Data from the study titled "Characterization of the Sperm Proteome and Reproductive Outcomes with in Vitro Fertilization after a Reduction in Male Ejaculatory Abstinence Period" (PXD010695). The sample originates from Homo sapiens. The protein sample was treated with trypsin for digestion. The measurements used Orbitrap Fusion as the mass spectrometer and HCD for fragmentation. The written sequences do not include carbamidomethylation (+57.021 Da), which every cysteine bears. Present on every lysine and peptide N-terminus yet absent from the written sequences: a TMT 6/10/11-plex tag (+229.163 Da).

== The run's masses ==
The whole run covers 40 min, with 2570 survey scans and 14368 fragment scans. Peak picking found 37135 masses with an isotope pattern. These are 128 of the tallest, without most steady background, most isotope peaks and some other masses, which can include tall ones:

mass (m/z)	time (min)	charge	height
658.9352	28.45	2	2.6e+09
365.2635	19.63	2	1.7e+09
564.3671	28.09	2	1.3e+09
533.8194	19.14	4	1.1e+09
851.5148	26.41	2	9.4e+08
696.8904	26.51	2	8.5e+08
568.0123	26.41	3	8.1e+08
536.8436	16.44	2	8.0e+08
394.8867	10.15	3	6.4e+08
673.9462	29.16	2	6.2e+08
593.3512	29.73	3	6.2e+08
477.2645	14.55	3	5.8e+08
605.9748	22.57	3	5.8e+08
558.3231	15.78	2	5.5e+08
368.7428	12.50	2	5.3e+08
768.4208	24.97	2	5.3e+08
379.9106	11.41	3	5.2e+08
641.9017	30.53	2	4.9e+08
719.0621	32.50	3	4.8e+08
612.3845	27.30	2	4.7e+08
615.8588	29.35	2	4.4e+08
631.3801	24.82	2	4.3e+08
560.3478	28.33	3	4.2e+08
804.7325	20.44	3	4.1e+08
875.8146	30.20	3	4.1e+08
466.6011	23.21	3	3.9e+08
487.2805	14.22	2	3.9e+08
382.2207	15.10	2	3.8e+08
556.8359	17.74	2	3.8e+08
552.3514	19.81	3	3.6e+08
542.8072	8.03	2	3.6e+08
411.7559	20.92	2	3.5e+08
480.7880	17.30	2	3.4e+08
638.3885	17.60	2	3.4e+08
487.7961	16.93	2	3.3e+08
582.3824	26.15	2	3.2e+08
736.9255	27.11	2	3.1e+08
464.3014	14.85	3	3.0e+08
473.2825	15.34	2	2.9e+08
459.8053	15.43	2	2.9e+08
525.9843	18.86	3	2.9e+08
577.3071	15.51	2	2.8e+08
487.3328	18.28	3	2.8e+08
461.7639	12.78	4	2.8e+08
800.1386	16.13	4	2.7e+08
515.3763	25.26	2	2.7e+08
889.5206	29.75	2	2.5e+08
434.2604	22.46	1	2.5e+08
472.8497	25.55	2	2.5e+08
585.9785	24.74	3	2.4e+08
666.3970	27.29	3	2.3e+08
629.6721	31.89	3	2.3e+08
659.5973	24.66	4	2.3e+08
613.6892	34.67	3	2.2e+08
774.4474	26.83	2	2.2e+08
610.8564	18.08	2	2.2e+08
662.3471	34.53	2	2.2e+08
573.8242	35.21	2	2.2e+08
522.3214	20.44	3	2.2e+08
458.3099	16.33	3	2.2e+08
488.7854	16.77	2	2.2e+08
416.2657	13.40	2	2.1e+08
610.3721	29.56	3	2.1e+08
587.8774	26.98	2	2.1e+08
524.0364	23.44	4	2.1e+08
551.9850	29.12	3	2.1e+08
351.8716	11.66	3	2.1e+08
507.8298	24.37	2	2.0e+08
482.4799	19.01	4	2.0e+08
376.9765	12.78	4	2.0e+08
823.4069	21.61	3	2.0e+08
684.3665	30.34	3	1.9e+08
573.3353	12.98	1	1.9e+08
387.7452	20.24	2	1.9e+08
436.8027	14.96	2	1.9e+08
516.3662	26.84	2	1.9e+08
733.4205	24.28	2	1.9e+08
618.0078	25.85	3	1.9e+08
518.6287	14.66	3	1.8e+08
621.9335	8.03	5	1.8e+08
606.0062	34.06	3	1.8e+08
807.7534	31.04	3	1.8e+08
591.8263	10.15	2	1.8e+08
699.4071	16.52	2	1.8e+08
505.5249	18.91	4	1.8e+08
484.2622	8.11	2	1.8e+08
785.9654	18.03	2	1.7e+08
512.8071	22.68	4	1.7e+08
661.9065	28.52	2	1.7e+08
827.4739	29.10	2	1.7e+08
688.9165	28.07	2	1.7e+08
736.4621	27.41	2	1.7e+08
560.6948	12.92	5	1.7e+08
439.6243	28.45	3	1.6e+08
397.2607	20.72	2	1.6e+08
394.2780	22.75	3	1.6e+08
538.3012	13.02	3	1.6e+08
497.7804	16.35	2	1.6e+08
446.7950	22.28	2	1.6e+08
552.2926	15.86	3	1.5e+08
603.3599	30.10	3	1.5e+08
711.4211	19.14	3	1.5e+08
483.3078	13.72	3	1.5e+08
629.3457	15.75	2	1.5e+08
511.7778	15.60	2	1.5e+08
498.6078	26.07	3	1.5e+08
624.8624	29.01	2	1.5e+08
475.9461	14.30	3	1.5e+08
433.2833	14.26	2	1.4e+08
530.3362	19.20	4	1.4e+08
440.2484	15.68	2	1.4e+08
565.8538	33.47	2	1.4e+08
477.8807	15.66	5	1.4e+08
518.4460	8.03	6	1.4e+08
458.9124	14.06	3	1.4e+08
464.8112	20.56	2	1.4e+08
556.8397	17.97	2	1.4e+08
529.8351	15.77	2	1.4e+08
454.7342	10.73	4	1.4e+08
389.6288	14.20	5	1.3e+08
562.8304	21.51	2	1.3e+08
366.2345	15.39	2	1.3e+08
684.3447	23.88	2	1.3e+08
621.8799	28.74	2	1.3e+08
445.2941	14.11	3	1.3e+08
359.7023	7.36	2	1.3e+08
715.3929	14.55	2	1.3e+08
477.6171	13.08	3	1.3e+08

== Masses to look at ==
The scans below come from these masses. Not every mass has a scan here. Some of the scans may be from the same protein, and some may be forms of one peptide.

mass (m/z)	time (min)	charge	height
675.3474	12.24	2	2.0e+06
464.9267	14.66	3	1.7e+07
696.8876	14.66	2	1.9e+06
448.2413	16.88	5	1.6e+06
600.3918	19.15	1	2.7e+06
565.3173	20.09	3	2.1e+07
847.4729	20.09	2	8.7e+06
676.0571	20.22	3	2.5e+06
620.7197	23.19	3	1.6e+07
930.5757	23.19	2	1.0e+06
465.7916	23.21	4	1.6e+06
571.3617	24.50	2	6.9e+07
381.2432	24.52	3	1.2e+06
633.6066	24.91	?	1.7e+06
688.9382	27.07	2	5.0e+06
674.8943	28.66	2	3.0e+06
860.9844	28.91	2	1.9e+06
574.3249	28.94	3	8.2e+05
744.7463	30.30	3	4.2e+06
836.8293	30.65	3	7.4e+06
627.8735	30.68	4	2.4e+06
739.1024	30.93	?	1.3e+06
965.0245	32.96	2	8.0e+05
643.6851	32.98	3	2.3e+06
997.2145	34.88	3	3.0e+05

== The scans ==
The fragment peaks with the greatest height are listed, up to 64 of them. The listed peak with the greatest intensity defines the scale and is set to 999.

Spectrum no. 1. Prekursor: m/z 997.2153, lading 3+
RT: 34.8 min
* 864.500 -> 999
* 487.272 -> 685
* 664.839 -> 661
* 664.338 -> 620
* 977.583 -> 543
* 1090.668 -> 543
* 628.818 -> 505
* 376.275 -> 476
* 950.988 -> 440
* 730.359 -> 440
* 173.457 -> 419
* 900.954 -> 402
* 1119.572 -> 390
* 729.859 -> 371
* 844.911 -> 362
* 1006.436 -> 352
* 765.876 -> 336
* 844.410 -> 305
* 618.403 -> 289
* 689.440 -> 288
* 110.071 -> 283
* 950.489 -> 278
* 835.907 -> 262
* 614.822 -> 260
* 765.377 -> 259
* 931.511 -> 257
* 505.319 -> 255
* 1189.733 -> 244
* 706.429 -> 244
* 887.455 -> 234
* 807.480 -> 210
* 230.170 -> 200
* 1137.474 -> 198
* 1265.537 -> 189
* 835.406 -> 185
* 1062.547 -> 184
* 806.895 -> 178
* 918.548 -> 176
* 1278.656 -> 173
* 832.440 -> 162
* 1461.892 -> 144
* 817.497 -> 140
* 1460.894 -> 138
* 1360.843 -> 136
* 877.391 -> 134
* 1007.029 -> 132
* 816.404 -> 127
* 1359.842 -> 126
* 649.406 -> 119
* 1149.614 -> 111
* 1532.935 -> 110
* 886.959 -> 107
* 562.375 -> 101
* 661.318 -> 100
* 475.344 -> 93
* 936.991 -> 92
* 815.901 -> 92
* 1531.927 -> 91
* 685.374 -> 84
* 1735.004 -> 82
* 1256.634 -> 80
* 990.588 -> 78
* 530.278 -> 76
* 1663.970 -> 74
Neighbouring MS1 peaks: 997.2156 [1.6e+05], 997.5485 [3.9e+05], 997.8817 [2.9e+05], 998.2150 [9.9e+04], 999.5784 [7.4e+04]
Ions assigned: 864.500 -> y7 | 487.272 -> b3 | 664.839 -> b11²⁺ M+1 | 664.338 -> b11²⁺ | 977.583 -> y8 | 1090.668 -> y9 | 628.818 -> b10²⁺ | 376.275 -> y1 | 950.988 -> b17²⁺ M+1 | 730.359 -> b12²⁺ M+1 | 900.954 -> b16²⁺ | 1119.572 -> b9 | 729.859 -> b12²⁺ | 844.911 -> b15²⁺ M+1 | 765.876 -> b13²⁺ M+1 | 844.410 -> b15²⁺ | 110.071 -> imm H | 950.489 -> b17²⁺ | 835.907 -> b15-H2O²⁺ M+1 | 765.377 -> b13²⁺ | 931.511 -> b7 | 1189.733 -> y10 | 706.429 -> y5 | 807.480 -> y6 | 230.170 -> tag ion | 835.406 -> b15-H2O²⁺ | 1062.547 -> b8 | 806.895 -> b14-H2O²⁺ | 832.440 -> b6 | 1461.892 -> y13 M+1 | 1460.894 -> y13 | 1360.843 -> y12 M+1 | 1007.029 -> b18²⁺ | 816.404 -> b14²⁺ M+1 | 1359.842 -> y12 | 649.406 -> y4 | 1532.935 -> y14 M+1 | 562.375 -> y3 | 475.344 -> y2 | 815.901 -> b14²⁺ | 1531.927 -> y14 | 685.374 -> b5 | 1256.634 -> b10
Best match: AADPTFVMGHAMATGLVLIGTGSSVK
Certainty: 0.99
Source protein: Tetratricopeptide repeat protein 38 (TTC38, Q5R3I4)

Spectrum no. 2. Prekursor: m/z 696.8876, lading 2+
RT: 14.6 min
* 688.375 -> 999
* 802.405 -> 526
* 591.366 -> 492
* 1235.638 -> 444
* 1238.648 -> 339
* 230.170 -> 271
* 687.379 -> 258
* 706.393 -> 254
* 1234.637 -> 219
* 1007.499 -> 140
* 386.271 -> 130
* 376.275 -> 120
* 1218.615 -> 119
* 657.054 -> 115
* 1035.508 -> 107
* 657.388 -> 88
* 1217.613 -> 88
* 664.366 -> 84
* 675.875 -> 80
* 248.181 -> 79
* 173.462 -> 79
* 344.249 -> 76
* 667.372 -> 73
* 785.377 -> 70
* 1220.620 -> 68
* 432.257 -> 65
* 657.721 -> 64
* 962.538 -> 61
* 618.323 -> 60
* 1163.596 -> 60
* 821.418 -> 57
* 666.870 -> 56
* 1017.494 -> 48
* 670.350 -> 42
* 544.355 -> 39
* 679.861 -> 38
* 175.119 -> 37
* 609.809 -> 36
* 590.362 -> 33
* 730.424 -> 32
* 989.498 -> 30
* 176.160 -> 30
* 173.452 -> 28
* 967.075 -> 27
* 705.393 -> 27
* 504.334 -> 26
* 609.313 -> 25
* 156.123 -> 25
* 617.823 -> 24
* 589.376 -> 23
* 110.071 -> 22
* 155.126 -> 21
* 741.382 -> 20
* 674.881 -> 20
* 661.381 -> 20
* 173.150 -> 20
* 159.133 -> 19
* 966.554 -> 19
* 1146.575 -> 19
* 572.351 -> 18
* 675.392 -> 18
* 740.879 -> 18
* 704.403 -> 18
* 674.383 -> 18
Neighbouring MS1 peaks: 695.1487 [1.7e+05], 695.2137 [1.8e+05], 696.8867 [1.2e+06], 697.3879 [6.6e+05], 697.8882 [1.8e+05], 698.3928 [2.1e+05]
Ions assigned: 688.375 -> precursor-NH3²⁺ | 802.405 -> b4 | 591.366 -> y3 | 230.170 -> tag ion | 687.379 -> b3 | 706.393 -> y4 | 1007.499 -> y6 | 386.271 -> b1 | 376.275 -> y1 | 785.377 -> b4-NH3 | 821.418 -> y5 | 1017.494 -> b6 | 670.350 -> b3-NH3 | 544.355 -> a2 | 989.498 -> y6-H2O | 504.334 -> y2 | 572.351 -> b2
Best match: RWDDSQK
Certainty: 0.99
Source protein: Hsp90 co-chaperone Cdc37 (CDC37, Q16543)

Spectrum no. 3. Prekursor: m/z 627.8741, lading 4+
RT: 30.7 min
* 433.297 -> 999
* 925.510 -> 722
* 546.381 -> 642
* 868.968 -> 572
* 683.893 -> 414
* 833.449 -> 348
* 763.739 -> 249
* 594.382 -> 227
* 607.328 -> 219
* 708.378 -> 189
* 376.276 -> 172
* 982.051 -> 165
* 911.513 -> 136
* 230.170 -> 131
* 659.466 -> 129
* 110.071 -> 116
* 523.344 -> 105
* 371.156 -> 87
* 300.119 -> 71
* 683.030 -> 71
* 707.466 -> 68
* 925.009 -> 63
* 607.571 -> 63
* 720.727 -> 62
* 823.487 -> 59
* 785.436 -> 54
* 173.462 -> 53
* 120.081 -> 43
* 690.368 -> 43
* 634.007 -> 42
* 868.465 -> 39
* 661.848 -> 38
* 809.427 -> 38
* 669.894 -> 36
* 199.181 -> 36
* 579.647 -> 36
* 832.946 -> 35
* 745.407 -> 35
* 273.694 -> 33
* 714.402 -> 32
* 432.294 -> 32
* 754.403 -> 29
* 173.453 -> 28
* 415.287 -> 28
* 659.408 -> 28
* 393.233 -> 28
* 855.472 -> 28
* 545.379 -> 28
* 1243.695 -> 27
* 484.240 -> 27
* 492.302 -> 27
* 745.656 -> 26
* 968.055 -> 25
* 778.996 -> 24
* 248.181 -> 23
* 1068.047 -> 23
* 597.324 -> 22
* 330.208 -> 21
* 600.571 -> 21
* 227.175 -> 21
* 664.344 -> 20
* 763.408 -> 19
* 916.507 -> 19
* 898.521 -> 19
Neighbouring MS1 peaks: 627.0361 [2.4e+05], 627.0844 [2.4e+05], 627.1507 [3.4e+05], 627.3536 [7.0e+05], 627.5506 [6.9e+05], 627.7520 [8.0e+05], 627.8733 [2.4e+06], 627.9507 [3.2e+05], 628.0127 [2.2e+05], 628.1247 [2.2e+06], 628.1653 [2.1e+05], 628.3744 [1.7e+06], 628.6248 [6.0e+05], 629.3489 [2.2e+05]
Ions assigned: 433.297 -> y2 | 925.510 -> b13²⁺ | 546.381 -> y3 | 868.968 -> b12²⁺ | 683.893 -> b8²⁺ | 833.449 -> b11²⁺ | 607.328 -> b3 | 708.378 -> b4 | 376.276 -> y1 | 982.051 -> b14²⁺ | 230.170 -> tag ion | 659.466 -> y4 | 371.156 -> internal PSDA | 300.119 -> internal PSD | 120.081 -> imm F | 690.368 -> b4-H2O | 199.181 -> internal LI-CO | 273.694 -> y3²⁺ | 415.287 -> y2-H2O | 659.408 -> internal PFGK | 393.233 -> b1 | 484.240 -> internal PSDAL | 492.302 -> b2 | 778.996 -> y11²⁺ | 597.324 -> internal PSDALI | 227.175 -> internal LI | 916.507 -> b13-H2O²⁺
Best match: YVDTPFGKPSDALILGK
Certainty: 0.99
Source protein: S-methyl-5'-thioadenosine phosphorylase (MTAP, Q13126)

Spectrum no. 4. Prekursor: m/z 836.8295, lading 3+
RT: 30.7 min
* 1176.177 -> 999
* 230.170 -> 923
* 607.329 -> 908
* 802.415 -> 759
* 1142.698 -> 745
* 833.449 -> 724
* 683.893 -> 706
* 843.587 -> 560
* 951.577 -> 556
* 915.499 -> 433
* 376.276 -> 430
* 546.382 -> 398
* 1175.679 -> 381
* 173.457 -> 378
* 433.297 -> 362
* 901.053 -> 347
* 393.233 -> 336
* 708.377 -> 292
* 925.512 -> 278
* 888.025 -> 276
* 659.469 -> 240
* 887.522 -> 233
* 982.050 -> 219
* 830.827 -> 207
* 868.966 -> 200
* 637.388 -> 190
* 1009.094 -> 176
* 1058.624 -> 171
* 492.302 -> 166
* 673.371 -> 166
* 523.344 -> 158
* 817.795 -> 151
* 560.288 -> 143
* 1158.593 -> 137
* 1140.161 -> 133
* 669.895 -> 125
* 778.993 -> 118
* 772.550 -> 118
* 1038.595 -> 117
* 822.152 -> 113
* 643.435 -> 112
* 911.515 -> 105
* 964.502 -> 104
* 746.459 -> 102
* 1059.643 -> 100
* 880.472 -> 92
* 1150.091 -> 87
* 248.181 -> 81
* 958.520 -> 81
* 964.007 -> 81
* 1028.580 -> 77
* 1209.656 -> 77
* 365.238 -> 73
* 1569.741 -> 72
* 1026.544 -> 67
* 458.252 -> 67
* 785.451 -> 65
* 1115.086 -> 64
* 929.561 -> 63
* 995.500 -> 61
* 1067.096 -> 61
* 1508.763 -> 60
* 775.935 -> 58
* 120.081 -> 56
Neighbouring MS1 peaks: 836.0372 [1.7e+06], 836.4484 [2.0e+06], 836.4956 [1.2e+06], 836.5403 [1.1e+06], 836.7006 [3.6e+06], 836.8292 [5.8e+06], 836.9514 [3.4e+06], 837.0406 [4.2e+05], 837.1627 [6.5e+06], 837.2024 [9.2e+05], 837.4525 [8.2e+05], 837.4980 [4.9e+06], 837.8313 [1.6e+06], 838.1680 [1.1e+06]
The same neutral mass as scan 3, at another charge and at about the same time. The peaks in common include scan 3's b12²⁺, b13²⁺, b14²⁺, y1, y2, y3, y4 and y11²⁺.
Ions assigned: 230.170 -> tag ion | 607.329 -> b3 | 1142.698 -> y9 | 833.449 -> b11²⁺ | 683.893 -> b8²⁺ | 843.587 -> y6 | 951.577 -> y14²⁺ | 376.276 -> y1 | 546.382 -> y3 | 433.297 -> y2 | 901.053 -> y13²⁺ | 393.233 -> b1 | 708.377 -> b4 | 925.512 -> b13²⁺ | 659.469 -> y4 | 982.050 -> b14²⁺ | 830.827 -> precursor-H2O³⁺ | 868.966 -> b12²⁺ | 1009.094 -> y15²⁺ | 1058.624 -> y16²⁺ | 492.302 -> b2 | 778.993 -> y11²⁺ | 772.550 -> y5 | 1038.595 -> b15²⁺ | 365.238 -> a1 | 1067.096 -> b16²⁺ | 775.935 -> b10²⁺ | 120.081 -> imm F
Best match: YVDTPFGKPSDALILGK
Certainty: 0.99
Source protein: S-methyl-5'-thioadenosine phosphorylase (MTAP, Q13126)

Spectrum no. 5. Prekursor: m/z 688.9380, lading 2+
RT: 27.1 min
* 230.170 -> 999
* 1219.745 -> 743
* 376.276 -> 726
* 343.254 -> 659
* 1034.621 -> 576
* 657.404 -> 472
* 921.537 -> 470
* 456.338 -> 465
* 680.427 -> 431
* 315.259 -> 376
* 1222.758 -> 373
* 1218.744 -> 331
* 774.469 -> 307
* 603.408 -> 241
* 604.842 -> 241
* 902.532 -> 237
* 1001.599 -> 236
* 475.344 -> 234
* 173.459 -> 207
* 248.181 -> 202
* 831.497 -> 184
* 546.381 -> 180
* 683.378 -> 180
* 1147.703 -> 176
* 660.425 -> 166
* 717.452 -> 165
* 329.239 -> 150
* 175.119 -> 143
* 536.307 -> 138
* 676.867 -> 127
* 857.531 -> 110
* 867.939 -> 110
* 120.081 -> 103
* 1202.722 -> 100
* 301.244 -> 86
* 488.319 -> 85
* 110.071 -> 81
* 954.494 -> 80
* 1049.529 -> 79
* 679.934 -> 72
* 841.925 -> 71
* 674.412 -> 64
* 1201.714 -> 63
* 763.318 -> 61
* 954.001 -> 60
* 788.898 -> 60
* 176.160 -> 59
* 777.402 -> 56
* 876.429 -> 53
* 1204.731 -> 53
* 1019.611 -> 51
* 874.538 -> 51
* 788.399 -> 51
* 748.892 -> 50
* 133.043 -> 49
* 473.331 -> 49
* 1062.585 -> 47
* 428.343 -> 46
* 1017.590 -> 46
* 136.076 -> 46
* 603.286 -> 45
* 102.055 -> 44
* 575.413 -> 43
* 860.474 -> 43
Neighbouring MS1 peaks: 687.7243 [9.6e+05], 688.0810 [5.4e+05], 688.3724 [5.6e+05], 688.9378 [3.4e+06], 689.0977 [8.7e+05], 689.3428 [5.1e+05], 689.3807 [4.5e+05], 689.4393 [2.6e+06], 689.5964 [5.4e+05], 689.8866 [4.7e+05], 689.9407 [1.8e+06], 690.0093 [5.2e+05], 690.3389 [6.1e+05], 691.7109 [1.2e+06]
Ions assigned: 230.170 -> tag ion | 376.276 -> y1 | 343.254 -> b1 | 1034.621 -> y7 | 921.537 -> y6 | 456.338 -> b2 | 680.427 -> precursor-NH3²⁺ | 315.259 -> a1 | 774.469 -> y5 | 603.408 -> b3 | 902.532 -> b6 | 1001.599 -> b7 | 475.344 -> y2 | 831.497 -> b5 | 546.381 -> y3 | 660.425 -> y4 | 717.452 -> b4 | 120.081 -> imm F | 679.934 -> precursor-H2O²⁺ | 874.538 -> a6 | 428.343 -> a2 | 1017.590 -> y7-NH3 | 575.413 -> a3
Best match: ILFNNAVK
Certainty: 0.99
Source protein: Asparagine synthetase [glutamine-hydrolyzing] (ASNS, P08243)

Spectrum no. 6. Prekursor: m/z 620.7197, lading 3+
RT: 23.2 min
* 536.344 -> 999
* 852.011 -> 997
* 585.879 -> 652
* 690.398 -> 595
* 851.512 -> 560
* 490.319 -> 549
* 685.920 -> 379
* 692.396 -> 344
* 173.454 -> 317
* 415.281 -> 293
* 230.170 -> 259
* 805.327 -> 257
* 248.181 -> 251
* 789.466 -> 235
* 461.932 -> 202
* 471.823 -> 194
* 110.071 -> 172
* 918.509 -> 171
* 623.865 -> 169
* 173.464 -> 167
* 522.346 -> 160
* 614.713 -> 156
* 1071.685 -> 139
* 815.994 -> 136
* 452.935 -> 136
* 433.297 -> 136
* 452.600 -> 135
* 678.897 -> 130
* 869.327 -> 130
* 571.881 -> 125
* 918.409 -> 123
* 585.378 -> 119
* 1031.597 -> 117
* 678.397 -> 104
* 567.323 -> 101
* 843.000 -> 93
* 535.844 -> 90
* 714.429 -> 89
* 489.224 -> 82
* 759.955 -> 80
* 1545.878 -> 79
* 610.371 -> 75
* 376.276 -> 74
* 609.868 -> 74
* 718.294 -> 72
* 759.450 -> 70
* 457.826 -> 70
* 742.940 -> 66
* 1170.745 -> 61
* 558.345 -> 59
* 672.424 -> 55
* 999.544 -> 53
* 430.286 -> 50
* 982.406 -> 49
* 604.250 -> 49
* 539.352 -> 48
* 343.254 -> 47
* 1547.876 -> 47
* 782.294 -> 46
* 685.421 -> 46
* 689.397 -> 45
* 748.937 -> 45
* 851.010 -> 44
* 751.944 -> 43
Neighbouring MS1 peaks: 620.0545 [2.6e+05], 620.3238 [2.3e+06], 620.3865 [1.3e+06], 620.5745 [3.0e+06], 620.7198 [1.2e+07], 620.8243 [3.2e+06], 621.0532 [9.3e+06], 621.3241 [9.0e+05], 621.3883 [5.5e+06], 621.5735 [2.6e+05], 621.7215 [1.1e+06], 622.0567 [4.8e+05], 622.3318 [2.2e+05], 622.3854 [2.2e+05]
Ions assigned: 536.344 -> b5²⁺ | 585.879 -> b6²⁺ | 690.398 -> y5 | 490.319 -> y3 | 685.920 -> b8²⁺ | 415.281 -> b3²⁺ | 230.170 -> tag ion | 789.466 -> y6 | 471.823 -> b4²⁺ | 918.509 -> y7 | 614.713 -> precursor-H2O³⁺ | 1071.685 -> b5 | 433.297 -> y2 | 1031.597 -> y8 | 714.429 -> b9²⁺ | 759.955 -> y10²⁺ M+1 | 376.276 -> y1 | 759.450 -> y10²⁺ | 742.940 -> b10²⁺ | 1170.745 -> b6 | 343.254 -> b1
Best match: LKELEVAEGGK
Certainty: 0.99
Source protein: Hsp90 co-chaperone Cdc37 (CDC37, Q16543)

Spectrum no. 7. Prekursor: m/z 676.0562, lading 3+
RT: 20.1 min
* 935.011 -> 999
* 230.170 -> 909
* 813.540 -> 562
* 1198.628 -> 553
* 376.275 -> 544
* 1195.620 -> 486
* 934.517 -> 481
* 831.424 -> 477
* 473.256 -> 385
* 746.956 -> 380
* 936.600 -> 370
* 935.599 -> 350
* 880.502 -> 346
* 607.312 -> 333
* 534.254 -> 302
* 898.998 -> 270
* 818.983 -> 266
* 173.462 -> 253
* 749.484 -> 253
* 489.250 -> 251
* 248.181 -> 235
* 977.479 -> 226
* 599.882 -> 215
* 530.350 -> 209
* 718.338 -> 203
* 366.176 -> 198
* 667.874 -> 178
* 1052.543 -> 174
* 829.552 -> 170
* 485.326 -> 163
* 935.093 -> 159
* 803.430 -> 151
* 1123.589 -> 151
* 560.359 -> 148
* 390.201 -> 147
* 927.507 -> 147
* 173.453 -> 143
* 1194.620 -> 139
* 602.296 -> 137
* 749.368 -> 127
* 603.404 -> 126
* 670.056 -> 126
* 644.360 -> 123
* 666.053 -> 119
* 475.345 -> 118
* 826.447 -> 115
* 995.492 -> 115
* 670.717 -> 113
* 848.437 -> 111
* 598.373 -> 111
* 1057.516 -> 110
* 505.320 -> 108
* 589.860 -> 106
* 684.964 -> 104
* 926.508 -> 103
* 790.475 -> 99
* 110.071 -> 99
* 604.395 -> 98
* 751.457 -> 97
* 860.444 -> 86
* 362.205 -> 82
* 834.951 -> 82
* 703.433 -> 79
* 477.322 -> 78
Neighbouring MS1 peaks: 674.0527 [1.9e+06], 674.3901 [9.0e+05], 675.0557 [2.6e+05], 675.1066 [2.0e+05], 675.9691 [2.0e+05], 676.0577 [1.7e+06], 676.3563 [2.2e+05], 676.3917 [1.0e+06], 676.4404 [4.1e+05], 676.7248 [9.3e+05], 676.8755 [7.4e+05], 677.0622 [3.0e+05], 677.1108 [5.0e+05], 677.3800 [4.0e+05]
Ions assigned: 230.170 -> tag ion | 813.540 -> y5 | 376.275 -> y1 | 1195.620 -> b9-H2O | 831.424 -> b6 | 746.956 -> y11²⁺ | 607.312 -> b9²⁺ | 534.254 -> b3 | 818.983 -> y13²⁺ | 718.338 -> b5 | 485.326 -> y6²⁺ | 803.430 -> a6 | 390.201 -> b1 | 603.404 -> y3 | 670.056 -> precursor-H2O³⁺ | 475.345 -> y2 | 598.373 -> y8²⁺ | 1057.516 -> b8 | 589.860 -> y8-NH3²⁺ | 790.475 -> y12²⁺ | 362.205 -> a1
Best match: CGSPSLPERPLQVK
Certainty: 0.99
Source protein: Probable inactive peptidyl-prolyl cis-trans isomerase-like 6 (PPIL6, Q8IXY8)
Another precursor seems to contribute: AGDEFVEK, charge 2, m/z 676.88; its peaks: 473.256 -> b3 | 505.320 -> y2 | 602.296 -> b4 | 749.368 -> b5 | 751.457 -> y4 | 848.437 -> b6 | 880.502 -> y5 | 977.479 -> b7 | 1052.543 -> y7

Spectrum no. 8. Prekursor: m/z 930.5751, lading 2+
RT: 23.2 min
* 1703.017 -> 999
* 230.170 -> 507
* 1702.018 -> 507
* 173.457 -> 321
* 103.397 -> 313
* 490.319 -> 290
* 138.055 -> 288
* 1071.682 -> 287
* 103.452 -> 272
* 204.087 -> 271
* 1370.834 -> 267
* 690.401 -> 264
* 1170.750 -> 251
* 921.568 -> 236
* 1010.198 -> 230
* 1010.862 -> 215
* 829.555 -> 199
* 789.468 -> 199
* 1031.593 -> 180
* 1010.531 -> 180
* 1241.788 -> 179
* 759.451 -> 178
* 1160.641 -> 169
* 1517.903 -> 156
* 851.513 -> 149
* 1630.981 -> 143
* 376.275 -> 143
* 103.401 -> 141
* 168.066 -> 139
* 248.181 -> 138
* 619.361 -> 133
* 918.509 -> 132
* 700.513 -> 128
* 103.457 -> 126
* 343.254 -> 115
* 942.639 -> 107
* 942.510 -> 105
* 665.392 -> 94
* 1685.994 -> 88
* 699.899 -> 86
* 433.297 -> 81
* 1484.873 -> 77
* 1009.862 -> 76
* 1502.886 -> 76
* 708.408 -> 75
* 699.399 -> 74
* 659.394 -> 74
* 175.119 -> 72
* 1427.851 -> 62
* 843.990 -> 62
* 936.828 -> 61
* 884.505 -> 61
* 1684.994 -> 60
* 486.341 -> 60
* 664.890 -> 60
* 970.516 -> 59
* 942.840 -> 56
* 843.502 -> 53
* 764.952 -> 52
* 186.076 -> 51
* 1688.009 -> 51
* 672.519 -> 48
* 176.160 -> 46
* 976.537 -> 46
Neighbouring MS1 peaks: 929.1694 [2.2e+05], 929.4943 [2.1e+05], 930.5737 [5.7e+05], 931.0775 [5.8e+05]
Same neutral mass as scan 6, at another charge and at about the same time. The peaks in common include scan 6's y1, y2, y3, y5, y6, y7, y8 and y10²⁺.
Ions assigned: 230.170 -> tag ion | 490.319 -> y3 | 1071.682 -> b5 | 1370.834 -> b8 | 690.401 -> y5 | 1170.750 -> b6 | 921.568 -> precursor-H2O²⁺ | 829.555 -> b3 | 789.468 -> y6 | 1031.593 -> y8 | 1241.788 -> b7 | 759.451 -> y10²⁺ | 1160.641 -> y9 | 1517.903 -> y10 | 376.275 -> y1 | 619.361 -> y4 | 918.509 -> y7 | 700.513 -> b2 | 343.254 -> b1 | 942.639 -> b4 | 433.297 -> y2 | 1484.873 -> b10 | 1427.851 -> b9 | 672.519 -> a2
Best match: LKELEVAEGGK
Certainty: 0.99
Source protein: Hsp90 co-chaperone Cdc37 (CDC37, Q16543)

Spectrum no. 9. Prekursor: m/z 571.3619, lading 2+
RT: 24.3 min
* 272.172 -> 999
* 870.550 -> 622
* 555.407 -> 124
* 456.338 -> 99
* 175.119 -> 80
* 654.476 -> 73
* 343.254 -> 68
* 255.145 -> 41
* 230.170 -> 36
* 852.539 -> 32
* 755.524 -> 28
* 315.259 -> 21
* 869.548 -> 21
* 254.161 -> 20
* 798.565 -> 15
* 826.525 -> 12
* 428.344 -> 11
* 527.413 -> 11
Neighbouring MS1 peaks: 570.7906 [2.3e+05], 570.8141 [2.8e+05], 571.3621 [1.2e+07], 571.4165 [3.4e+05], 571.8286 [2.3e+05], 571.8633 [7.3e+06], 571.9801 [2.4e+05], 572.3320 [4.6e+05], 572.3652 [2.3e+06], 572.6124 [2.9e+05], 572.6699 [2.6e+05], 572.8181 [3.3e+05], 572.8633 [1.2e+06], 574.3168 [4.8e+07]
Ions assigned: 272.172 -> y2 | 870.550 -> b6 | 555.407 -> b3 | 456.338 -> b2 | 175.119 -> y1 | 654.476 -> b4 | 343.254 -> b1 | 255.145 -> y2-NH3 | 230.170 -> tag ion | 852.539 -> b6-H2O | 755.524 -> b5 | 315.259 -> a1 | 254.161 -> y2-H2O | 428.344 -> a2 | 527.413 -> a3
Best match: LLVVTDPR
Certainty: 0.99
Source protein: Small ribosomal subunit protein uS2B (RPSA2, A0A8I5KQE6) (or a close relative)

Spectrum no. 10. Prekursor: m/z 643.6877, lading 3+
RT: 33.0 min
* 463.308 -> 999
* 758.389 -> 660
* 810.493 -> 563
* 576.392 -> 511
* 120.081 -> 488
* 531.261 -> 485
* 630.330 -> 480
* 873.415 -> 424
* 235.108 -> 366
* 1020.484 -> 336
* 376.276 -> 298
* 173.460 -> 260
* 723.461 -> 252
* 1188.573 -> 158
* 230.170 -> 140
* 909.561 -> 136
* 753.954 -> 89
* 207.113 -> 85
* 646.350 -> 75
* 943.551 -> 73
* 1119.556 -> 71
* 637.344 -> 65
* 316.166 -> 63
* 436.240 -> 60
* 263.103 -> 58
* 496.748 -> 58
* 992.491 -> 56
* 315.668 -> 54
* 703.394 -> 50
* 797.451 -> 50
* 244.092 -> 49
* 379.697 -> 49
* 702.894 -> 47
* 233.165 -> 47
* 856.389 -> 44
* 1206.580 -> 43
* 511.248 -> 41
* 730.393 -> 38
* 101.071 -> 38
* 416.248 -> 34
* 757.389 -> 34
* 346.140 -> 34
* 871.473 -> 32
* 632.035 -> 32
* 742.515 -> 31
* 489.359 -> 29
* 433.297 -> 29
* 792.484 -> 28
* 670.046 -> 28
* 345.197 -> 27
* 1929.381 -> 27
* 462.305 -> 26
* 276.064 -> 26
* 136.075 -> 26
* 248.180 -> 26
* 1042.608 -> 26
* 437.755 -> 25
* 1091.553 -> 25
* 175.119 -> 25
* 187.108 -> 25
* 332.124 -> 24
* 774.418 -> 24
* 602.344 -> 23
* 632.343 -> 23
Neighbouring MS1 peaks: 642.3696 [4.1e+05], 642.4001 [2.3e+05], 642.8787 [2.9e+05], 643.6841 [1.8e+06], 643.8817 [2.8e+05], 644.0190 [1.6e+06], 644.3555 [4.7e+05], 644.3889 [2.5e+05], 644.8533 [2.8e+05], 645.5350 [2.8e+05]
Ions assigned: 463.308 -> y2 | 758.389 -> b5 | 810.493 -> y5 | 576.392 -> y3 | 120.081 -> imm F | 531.261 -> b3 | 630.330 -> b4 | 873.415 -> b6 | 235.108 -> internal SF | 1020.484 -> b7 | 376.276 -> y1 | 723.461 -> y4 | 1188.573 -> b9-H2O | 230.170 -> tag ion | 909.561 -> y6 | 207.113 -> internal SF-CO | 1119.556 -> b8 | 263.103 -> internal N[Deamidated]F | 992.491 -> a7 | 244.092 -> internal QN[Deamidated] | 856.389 -> b6-NH3 | 1206.580 -> b9 | 730.393 -> a5 | 101.071 -> imm Q | 792.484 -> y5-H2O | 345.197 -> b1 | 1091.553 -> a8 | 187.108 -> internal VS
Best match: DADVQN[Deamidated]FVSFISK
Certainty: 0.99
Source protein: Enoyl-CoA delta isomerase 1, mitochondrial (ECI1, P42126)

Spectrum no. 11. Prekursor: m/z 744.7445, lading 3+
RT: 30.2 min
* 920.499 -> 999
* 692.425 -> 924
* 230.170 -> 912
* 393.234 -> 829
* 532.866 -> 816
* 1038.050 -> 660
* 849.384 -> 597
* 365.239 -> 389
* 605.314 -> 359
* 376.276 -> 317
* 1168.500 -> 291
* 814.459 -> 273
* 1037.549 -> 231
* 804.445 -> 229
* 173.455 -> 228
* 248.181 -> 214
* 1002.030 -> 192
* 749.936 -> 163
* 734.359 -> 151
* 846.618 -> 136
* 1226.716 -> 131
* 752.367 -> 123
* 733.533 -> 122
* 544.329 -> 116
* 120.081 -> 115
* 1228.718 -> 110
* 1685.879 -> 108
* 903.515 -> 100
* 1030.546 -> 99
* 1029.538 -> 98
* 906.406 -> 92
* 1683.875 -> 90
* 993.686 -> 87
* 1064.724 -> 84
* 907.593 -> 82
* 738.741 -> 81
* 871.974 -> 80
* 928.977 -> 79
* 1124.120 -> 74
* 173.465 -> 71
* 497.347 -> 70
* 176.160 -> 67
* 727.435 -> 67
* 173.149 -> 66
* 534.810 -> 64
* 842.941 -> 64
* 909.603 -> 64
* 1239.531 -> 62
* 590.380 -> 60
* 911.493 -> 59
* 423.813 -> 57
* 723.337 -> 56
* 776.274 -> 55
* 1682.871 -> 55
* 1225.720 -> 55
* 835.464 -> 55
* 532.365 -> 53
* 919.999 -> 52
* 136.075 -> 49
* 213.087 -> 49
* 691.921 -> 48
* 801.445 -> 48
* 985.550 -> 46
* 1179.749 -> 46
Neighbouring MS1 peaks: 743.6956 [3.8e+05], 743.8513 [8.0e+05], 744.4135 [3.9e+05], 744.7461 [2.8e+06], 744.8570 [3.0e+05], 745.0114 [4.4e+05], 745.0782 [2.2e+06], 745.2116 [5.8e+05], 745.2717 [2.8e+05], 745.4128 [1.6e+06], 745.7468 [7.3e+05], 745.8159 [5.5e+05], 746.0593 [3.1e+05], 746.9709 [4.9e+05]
Ions assigned: 920.499 -> y12²⁺ | 692.425 -> y8²⁺ | 230.170 -> tag ion | 393.234 -> b1 | 532.866 -> y5²⁺ | 849.384 -> b5 | 365.239 -> a1 | 605.314 -> b3 | 376.276 -> y1 | 1168.500 -> b8 | 814.459 -> y10²⁺ | 749.936 -> y9²⁺ | 734.359 -> b4 | 846.618 -> y3 | 733.533 -> y2 | 120.081 -> imm F | 906.406 -> b6 | 993.686 -> y4 | 1064.724 -> y5 | 738.741 -> precursor-H2O³⁺ | 871.974 -> y11²⁺ | 928.977 -> b12²⁺ | 497.347 -> y4²⁺ | 1239.531 -> b9 | 590.380 -> y6²⁺ | 911.493 -> y12-H2O²⁺ | 423.813 -> y3²⁺ | 136.075 -> imm Y | 213.087 -> internal PD | 1179.749 -> y6
Best match: YPDEN[Deamidated]GFDAFLKK
Certainty: 0.99
Source protein: Nardilysin (NRDC, O43847)

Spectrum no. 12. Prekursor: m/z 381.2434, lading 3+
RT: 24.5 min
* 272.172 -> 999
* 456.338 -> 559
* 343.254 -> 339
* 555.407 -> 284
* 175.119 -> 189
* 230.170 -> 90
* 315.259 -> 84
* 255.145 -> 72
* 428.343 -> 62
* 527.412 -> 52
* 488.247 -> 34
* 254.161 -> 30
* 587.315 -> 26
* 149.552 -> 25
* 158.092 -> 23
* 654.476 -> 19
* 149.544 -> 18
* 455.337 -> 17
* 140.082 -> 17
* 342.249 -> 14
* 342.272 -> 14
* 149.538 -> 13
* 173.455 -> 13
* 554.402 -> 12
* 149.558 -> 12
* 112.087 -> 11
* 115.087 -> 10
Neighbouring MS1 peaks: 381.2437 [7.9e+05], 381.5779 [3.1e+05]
Same neutral mass as scan 9, in a different charge state and at about the same time. Recurring here: scan 9's b1, b2, b3, b4, y1 and y2.
Ions assigned: 272.172 -> y2 | 456.338 -> b2 | 343.254 -> b1 | 555.407 -> b3 | 175.119 -> y1 | 230.170 -> tag ion | 315.259 -> a1 | 255.145 -> y2-NH3 | 428.343 -> a2 | 527.412 -> a3 | 488.247 -> y4 | 254.161 -> y2-H2O | 587.315 -> y5 | 158.092 -> y1-NH3 | 654.476 -> b4 | 112.087 -> imm R-NH3
Best match: LLVVTDPR
Certainty: 0.99
Source protein: Small ribosomal subunit protein uS2B (RPSA2, A0A8I5KQE6) (or a close relative)

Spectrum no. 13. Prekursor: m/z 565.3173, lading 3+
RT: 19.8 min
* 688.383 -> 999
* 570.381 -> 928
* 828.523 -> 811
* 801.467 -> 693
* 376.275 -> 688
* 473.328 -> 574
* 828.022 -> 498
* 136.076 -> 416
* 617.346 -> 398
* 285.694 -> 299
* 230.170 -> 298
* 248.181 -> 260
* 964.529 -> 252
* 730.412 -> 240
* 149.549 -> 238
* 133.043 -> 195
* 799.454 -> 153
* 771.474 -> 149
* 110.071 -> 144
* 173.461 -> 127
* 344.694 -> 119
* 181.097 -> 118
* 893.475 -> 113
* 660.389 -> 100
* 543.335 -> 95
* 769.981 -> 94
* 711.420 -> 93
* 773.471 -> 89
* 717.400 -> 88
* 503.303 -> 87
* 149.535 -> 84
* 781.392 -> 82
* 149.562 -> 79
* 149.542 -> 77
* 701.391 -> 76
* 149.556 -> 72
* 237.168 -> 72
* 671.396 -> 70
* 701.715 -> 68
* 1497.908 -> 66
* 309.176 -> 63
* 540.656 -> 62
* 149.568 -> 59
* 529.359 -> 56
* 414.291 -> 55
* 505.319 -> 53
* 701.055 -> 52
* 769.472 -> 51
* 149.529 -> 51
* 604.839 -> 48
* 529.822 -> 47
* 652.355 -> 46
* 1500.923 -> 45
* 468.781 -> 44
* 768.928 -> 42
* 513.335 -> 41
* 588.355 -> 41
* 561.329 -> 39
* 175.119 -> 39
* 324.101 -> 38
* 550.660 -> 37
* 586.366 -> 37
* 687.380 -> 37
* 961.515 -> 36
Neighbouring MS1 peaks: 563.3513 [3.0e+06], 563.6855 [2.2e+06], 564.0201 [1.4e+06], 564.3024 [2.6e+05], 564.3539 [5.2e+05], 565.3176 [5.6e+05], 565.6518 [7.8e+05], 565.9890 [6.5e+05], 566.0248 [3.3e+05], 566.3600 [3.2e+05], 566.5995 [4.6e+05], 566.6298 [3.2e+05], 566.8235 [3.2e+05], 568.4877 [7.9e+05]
Ions assigned: 688.383 -> b5 | 570.381 -> y3 | 801.467 -> b6 | 376.275 -> y1 | 473.328 -> y2 | 136.076 -> imm Y | 617.346 -> b4 | 285.694 -> y3²⁺ | 230.170 -> tag ion | 964.529 -> b7 | 730.412 -> y4 | 133.043 -> imm C(cam) | 893.475 -> y5 | 660.389 -> a5 | 773.471 -> a6 | 503.303 -> b3 | 237.168 -> y2²⁺ | 324.101 -> internal YC
Best match: TTANAIYCPPK
Certainty: 0.99
Source protein: 26S proteasome non-ATPase regulatory subunit 11 (PSMD11, O00231)

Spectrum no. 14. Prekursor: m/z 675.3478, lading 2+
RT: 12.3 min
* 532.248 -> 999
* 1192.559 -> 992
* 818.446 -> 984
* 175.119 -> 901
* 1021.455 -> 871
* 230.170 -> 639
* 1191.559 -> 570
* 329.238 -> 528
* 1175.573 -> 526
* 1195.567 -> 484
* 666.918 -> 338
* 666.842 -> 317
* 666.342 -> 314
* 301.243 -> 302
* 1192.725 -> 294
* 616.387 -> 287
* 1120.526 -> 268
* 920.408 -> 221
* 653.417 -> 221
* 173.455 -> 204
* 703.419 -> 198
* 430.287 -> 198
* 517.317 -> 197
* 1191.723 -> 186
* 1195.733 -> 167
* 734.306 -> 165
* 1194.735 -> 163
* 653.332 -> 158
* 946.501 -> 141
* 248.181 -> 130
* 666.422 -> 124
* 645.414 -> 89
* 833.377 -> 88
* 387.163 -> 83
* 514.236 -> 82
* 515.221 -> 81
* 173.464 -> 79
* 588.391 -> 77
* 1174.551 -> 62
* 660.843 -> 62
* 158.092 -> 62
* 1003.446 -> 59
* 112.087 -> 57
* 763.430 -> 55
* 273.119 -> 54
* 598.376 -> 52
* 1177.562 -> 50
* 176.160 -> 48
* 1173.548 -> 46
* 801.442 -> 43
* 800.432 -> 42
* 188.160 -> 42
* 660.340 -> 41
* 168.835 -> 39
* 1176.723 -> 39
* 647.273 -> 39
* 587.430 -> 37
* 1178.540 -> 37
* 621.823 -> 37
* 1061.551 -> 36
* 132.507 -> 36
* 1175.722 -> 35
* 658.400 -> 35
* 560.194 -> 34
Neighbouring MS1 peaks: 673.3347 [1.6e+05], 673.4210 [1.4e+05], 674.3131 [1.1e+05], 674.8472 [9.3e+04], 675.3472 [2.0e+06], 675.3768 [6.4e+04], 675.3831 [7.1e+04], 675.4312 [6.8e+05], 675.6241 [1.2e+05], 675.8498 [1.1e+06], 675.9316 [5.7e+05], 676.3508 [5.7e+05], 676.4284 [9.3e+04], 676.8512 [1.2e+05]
Ions assigned: 532.248 -> y4 | 818.446 -> b6 | 175.119 -> y1 | 1021.455 -> y9 | 230.170 -> tag ion | 329.238 -> b1 | 1175.573 -> b9 | 666.842 -> precursor-H2O²⁺ M+1 | 666.342 -> precursor-H2O²⁺ | 301.243 -> a1 | 616.387 -> b4 | 920.408 -> y8 | 703.419 -> b5 | 430.287 -> b2 | 517.317 -> b3 | 734.306 -> y6 | 946.501 -> b7 | 833.377 -> y7 | 387.163 -> y3-NH3 | 514.236 -> y4-H2O | 515.221 -> y4-NH3 | 588.391 -> a4 | 158.092 -> y1-NH3 | 1003.446 -> y9-H2O | 112.087 -> imm R-NH3 | 273.119 -> y2-NH3 | 598.376 -> b4-H2O | 801.442 -> b6-H2O M+1 | 800.432 -> b6-H2O | 647.273 -> y5
Best match: VTSVSDQNDR
Certainty: 0.99
Source protein: Serine/threonine-protein kinase WNK4 (WNK4, Q96J92)

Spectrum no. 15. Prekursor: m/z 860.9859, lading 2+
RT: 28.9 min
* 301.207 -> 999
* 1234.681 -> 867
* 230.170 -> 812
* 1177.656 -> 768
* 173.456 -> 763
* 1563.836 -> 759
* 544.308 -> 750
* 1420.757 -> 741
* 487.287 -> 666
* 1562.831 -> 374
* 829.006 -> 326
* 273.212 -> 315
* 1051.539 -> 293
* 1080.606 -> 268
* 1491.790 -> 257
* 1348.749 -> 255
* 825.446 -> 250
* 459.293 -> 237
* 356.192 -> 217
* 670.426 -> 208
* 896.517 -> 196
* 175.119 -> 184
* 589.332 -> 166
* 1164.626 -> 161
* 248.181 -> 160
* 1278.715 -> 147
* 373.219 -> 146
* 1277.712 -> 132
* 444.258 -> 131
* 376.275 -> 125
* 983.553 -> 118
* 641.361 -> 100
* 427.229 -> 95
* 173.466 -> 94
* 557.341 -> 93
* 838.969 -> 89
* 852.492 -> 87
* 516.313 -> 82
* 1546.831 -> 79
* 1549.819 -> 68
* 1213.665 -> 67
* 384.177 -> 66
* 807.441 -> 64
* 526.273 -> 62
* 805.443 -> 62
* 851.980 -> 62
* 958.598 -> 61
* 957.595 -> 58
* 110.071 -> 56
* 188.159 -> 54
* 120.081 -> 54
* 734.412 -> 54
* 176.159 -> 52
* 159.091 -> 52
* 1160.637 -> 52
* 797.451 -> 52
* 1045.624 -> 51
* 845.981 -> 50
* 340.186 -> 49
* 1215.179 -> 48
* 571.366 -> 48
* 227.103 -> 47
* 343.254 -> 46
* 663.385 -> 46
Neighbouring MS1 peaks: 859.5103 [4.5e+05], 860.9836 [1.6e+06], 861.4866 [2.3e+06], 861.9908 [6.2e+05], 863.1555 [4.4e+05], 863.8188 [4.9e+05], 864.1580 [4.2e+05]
Ions assigned: 301.207 -> b1 | 1234.681 -> y12 | 230.170 -> tag ion | 1177.656 -> y11 | 544.308 -> b3 | 1420.757 -> y13 | 487.287 -> b2 | 273.212 -> a1 | 1051.539 -> b8 | 1080.606 -> y10 | 1348.749 -> b11 | 825.446 -> b6 | 459.293 -> a2 | 356.192 -> y3-NH3 | 670.426 -> y6 | 896.517 -> y8 | 175.119 -> y1 | 589.332 -> y11²⁺ | 1164.626 -> b9 | 1278.715 -> b10 M+1 | 373.219 -> y3 | 1277.712 -> b10 | 444.258 -> y4 | 983.553 -> y9 | 641.361 -> b4 | 427.229 -> y4-NH3 | 557.341 -> y5 | 516.313 -> a3 | 807.441 -> b6-H2O | 851.980 -> precursor-H2O²⁺ | 159.091 -> imm W | 1160.637 -> y11-NH3 | 797.451 -> a6 | 340.186 -> internal PEL | 227.103 -> internal PE
Best match: AWGPPSPELLAPTR
Certainty: 0.99
Source protein: Cathepsin F (CTSF, Q9UBX1)

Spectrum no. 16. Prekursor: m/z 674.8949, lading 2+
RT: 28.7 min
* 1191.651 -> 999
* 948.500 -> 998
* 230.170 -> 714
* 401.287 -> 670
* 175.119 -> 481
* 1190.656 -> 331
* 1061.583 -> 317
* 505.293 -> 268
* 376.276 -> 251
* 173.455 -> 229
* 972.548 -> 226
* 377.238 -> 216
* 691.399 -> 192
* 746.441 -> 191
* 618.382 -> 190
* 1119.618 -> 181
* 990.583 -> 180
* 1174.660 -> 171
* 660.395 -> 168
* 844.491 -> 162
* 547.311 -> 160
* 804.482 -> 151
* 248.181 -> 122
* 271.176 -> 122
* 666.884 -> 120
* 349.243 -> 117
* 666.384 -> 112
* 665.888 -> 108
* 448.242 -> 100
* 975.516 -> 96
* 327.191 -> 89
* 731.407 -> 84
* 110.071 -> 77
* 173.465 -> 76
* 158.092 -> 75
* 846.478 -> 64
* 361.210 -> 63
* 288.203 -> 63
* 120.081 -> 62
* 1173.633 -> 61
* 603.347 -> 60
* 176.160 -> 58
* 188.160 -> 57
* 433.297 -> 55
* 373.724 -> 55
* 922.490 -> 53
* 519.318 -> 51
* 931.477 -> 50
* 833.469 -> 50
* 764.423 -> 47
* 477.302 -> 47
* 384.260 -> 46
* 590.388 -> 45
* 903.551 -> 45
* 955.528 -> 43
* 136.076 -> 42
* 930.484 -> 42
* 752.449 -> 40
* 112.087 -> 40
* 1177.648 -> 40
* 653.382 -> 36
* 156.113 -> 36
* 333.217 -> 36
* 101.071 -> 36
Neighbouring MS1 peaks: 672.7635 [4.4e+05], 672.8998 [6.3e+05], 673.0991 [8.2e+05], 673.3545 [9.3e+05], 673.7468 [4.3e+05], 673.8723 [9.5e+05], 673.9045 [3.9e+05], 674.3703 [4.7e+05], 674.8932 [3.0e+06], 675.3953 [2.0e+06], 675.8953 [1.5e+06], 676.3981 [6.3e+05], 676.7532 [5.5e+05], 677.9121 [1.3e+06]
Ions assigned: 948.500 -> b6 | 230.170 -> tag ion | 401.287 -> y3 | 175.119 -> y1 | 1061.583 -> b7 | 505.293 -> b2 | 972.548 -> y8 | 377.238 -> b1 | 746.441 -> b4 | 618.382 -> b3 | 1174.660 -> b8 | 844.491 -> y7 | 271.176 -> y2-NH3 | 666.884 -> precursor-NH3²⁺ M+1 | 349.243 -> a1 | 666.384 -> precursor-NH3²⁺ | 665.888 -> precursor-H2O²⁺ | 731.407 -> y6 | 158.092 -> y1-NH3 | 288.203 -> y2 | 120.081 -> imm F | 603.347 -> y5 | 931.477 -> b6-NH3 | 833.469 -> b5 | 477.302 -> a2 | 384.260 -> y3-NH3 | 590.388 -> a3 | 955.528 -> y8-NH3 | 930.484 -> b6-H2O | 112.087 -> imm R-NH3 | 101.071 -> imm Q
Best match: FQLQSDLLR
Certainty: 0.99
Source protein: Galactose mutarotase (GALM, Q96C23)

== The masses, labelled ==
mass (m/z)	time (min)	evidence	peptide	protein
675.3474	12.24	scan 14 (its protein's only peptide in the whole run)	VTSVSDQNDR	WNK4 (rests on one peptide)
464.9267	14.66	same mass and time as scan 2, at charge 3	RWDDSQK	CDC37
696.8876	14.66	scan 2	RWDDSQK	CDC37
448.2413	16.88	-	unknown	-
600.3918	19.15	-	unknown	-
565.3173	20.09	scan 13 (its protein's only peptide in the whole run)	TTANAIYCPPK	PSMD11 (rests on one peptide)
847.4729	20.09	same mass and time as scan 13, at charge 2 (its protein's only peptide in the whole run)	TTANAIYCPPK	PSMD11 (rests on one peptide)
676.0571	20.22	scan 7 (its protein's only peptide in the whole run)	CGSPSLPERPLQVK	PPIL6 (rests on one peptide)
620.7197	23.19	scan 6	LKELEVAEGGK	CDC37
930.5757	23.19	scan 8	LKELEVAEGGK	CDC37
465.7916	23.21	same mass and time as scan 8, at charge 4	LKELEVAEGGK	CDC37
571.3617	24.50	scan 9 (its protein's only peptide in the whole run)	LLVVTDPR	RPSA2 (or a close relative) (rests on one peptide)
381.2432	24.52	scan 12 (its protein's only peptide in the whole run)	LLVVTDPR	RPSA2 (or a close relative) (rests on one peptide)
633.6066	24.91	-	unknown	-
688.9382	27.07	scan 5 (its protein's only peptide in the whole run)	ILFNNAVK	ASNS (rests on one peptide)
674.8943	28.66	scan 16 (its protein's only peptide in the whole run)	FQLQSDLLR	GALM (rests on one peptide)
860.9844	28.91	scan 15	AWGPPSPELLAPTR	CTSF
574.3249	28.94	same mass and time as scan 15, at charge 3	AWGPPSPELLAPTR	CTSF
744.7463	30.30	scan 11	YPDEN[Deamidated]GFDAFLKK	NRDC
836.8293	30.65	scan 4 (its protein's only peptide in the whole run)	YVDTPFGKPSDALILGK	MTAP (rests on one peptide)
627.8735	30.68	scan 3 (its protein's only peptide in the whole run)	YVDTPFGKPSDALILGK	MTAP (rests on one peptide)
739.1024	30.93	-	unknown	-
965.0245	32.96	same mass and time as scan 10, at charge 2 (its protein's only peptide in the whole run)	DADVQN[Deamidated]FVSFISK	ECI1 (rests on one peptide)
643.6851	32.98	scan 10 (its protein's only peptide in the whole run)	DADVQN[Deamidated]FVSFISK	ECI1 (rests on one peptide)
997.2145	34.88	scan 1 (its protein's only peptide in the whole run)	AADPTFVMGHAMATGLVLIGTGSSVK	TTC38 (rests on one peptide)

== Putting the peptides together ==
- Scans 2, 6 and 8: 2 peptides of Hsp90 co-chaperone Cdc37 (CDC37, Q16543). These scans cover residues 68-78 and 167-173 of its 378 residues.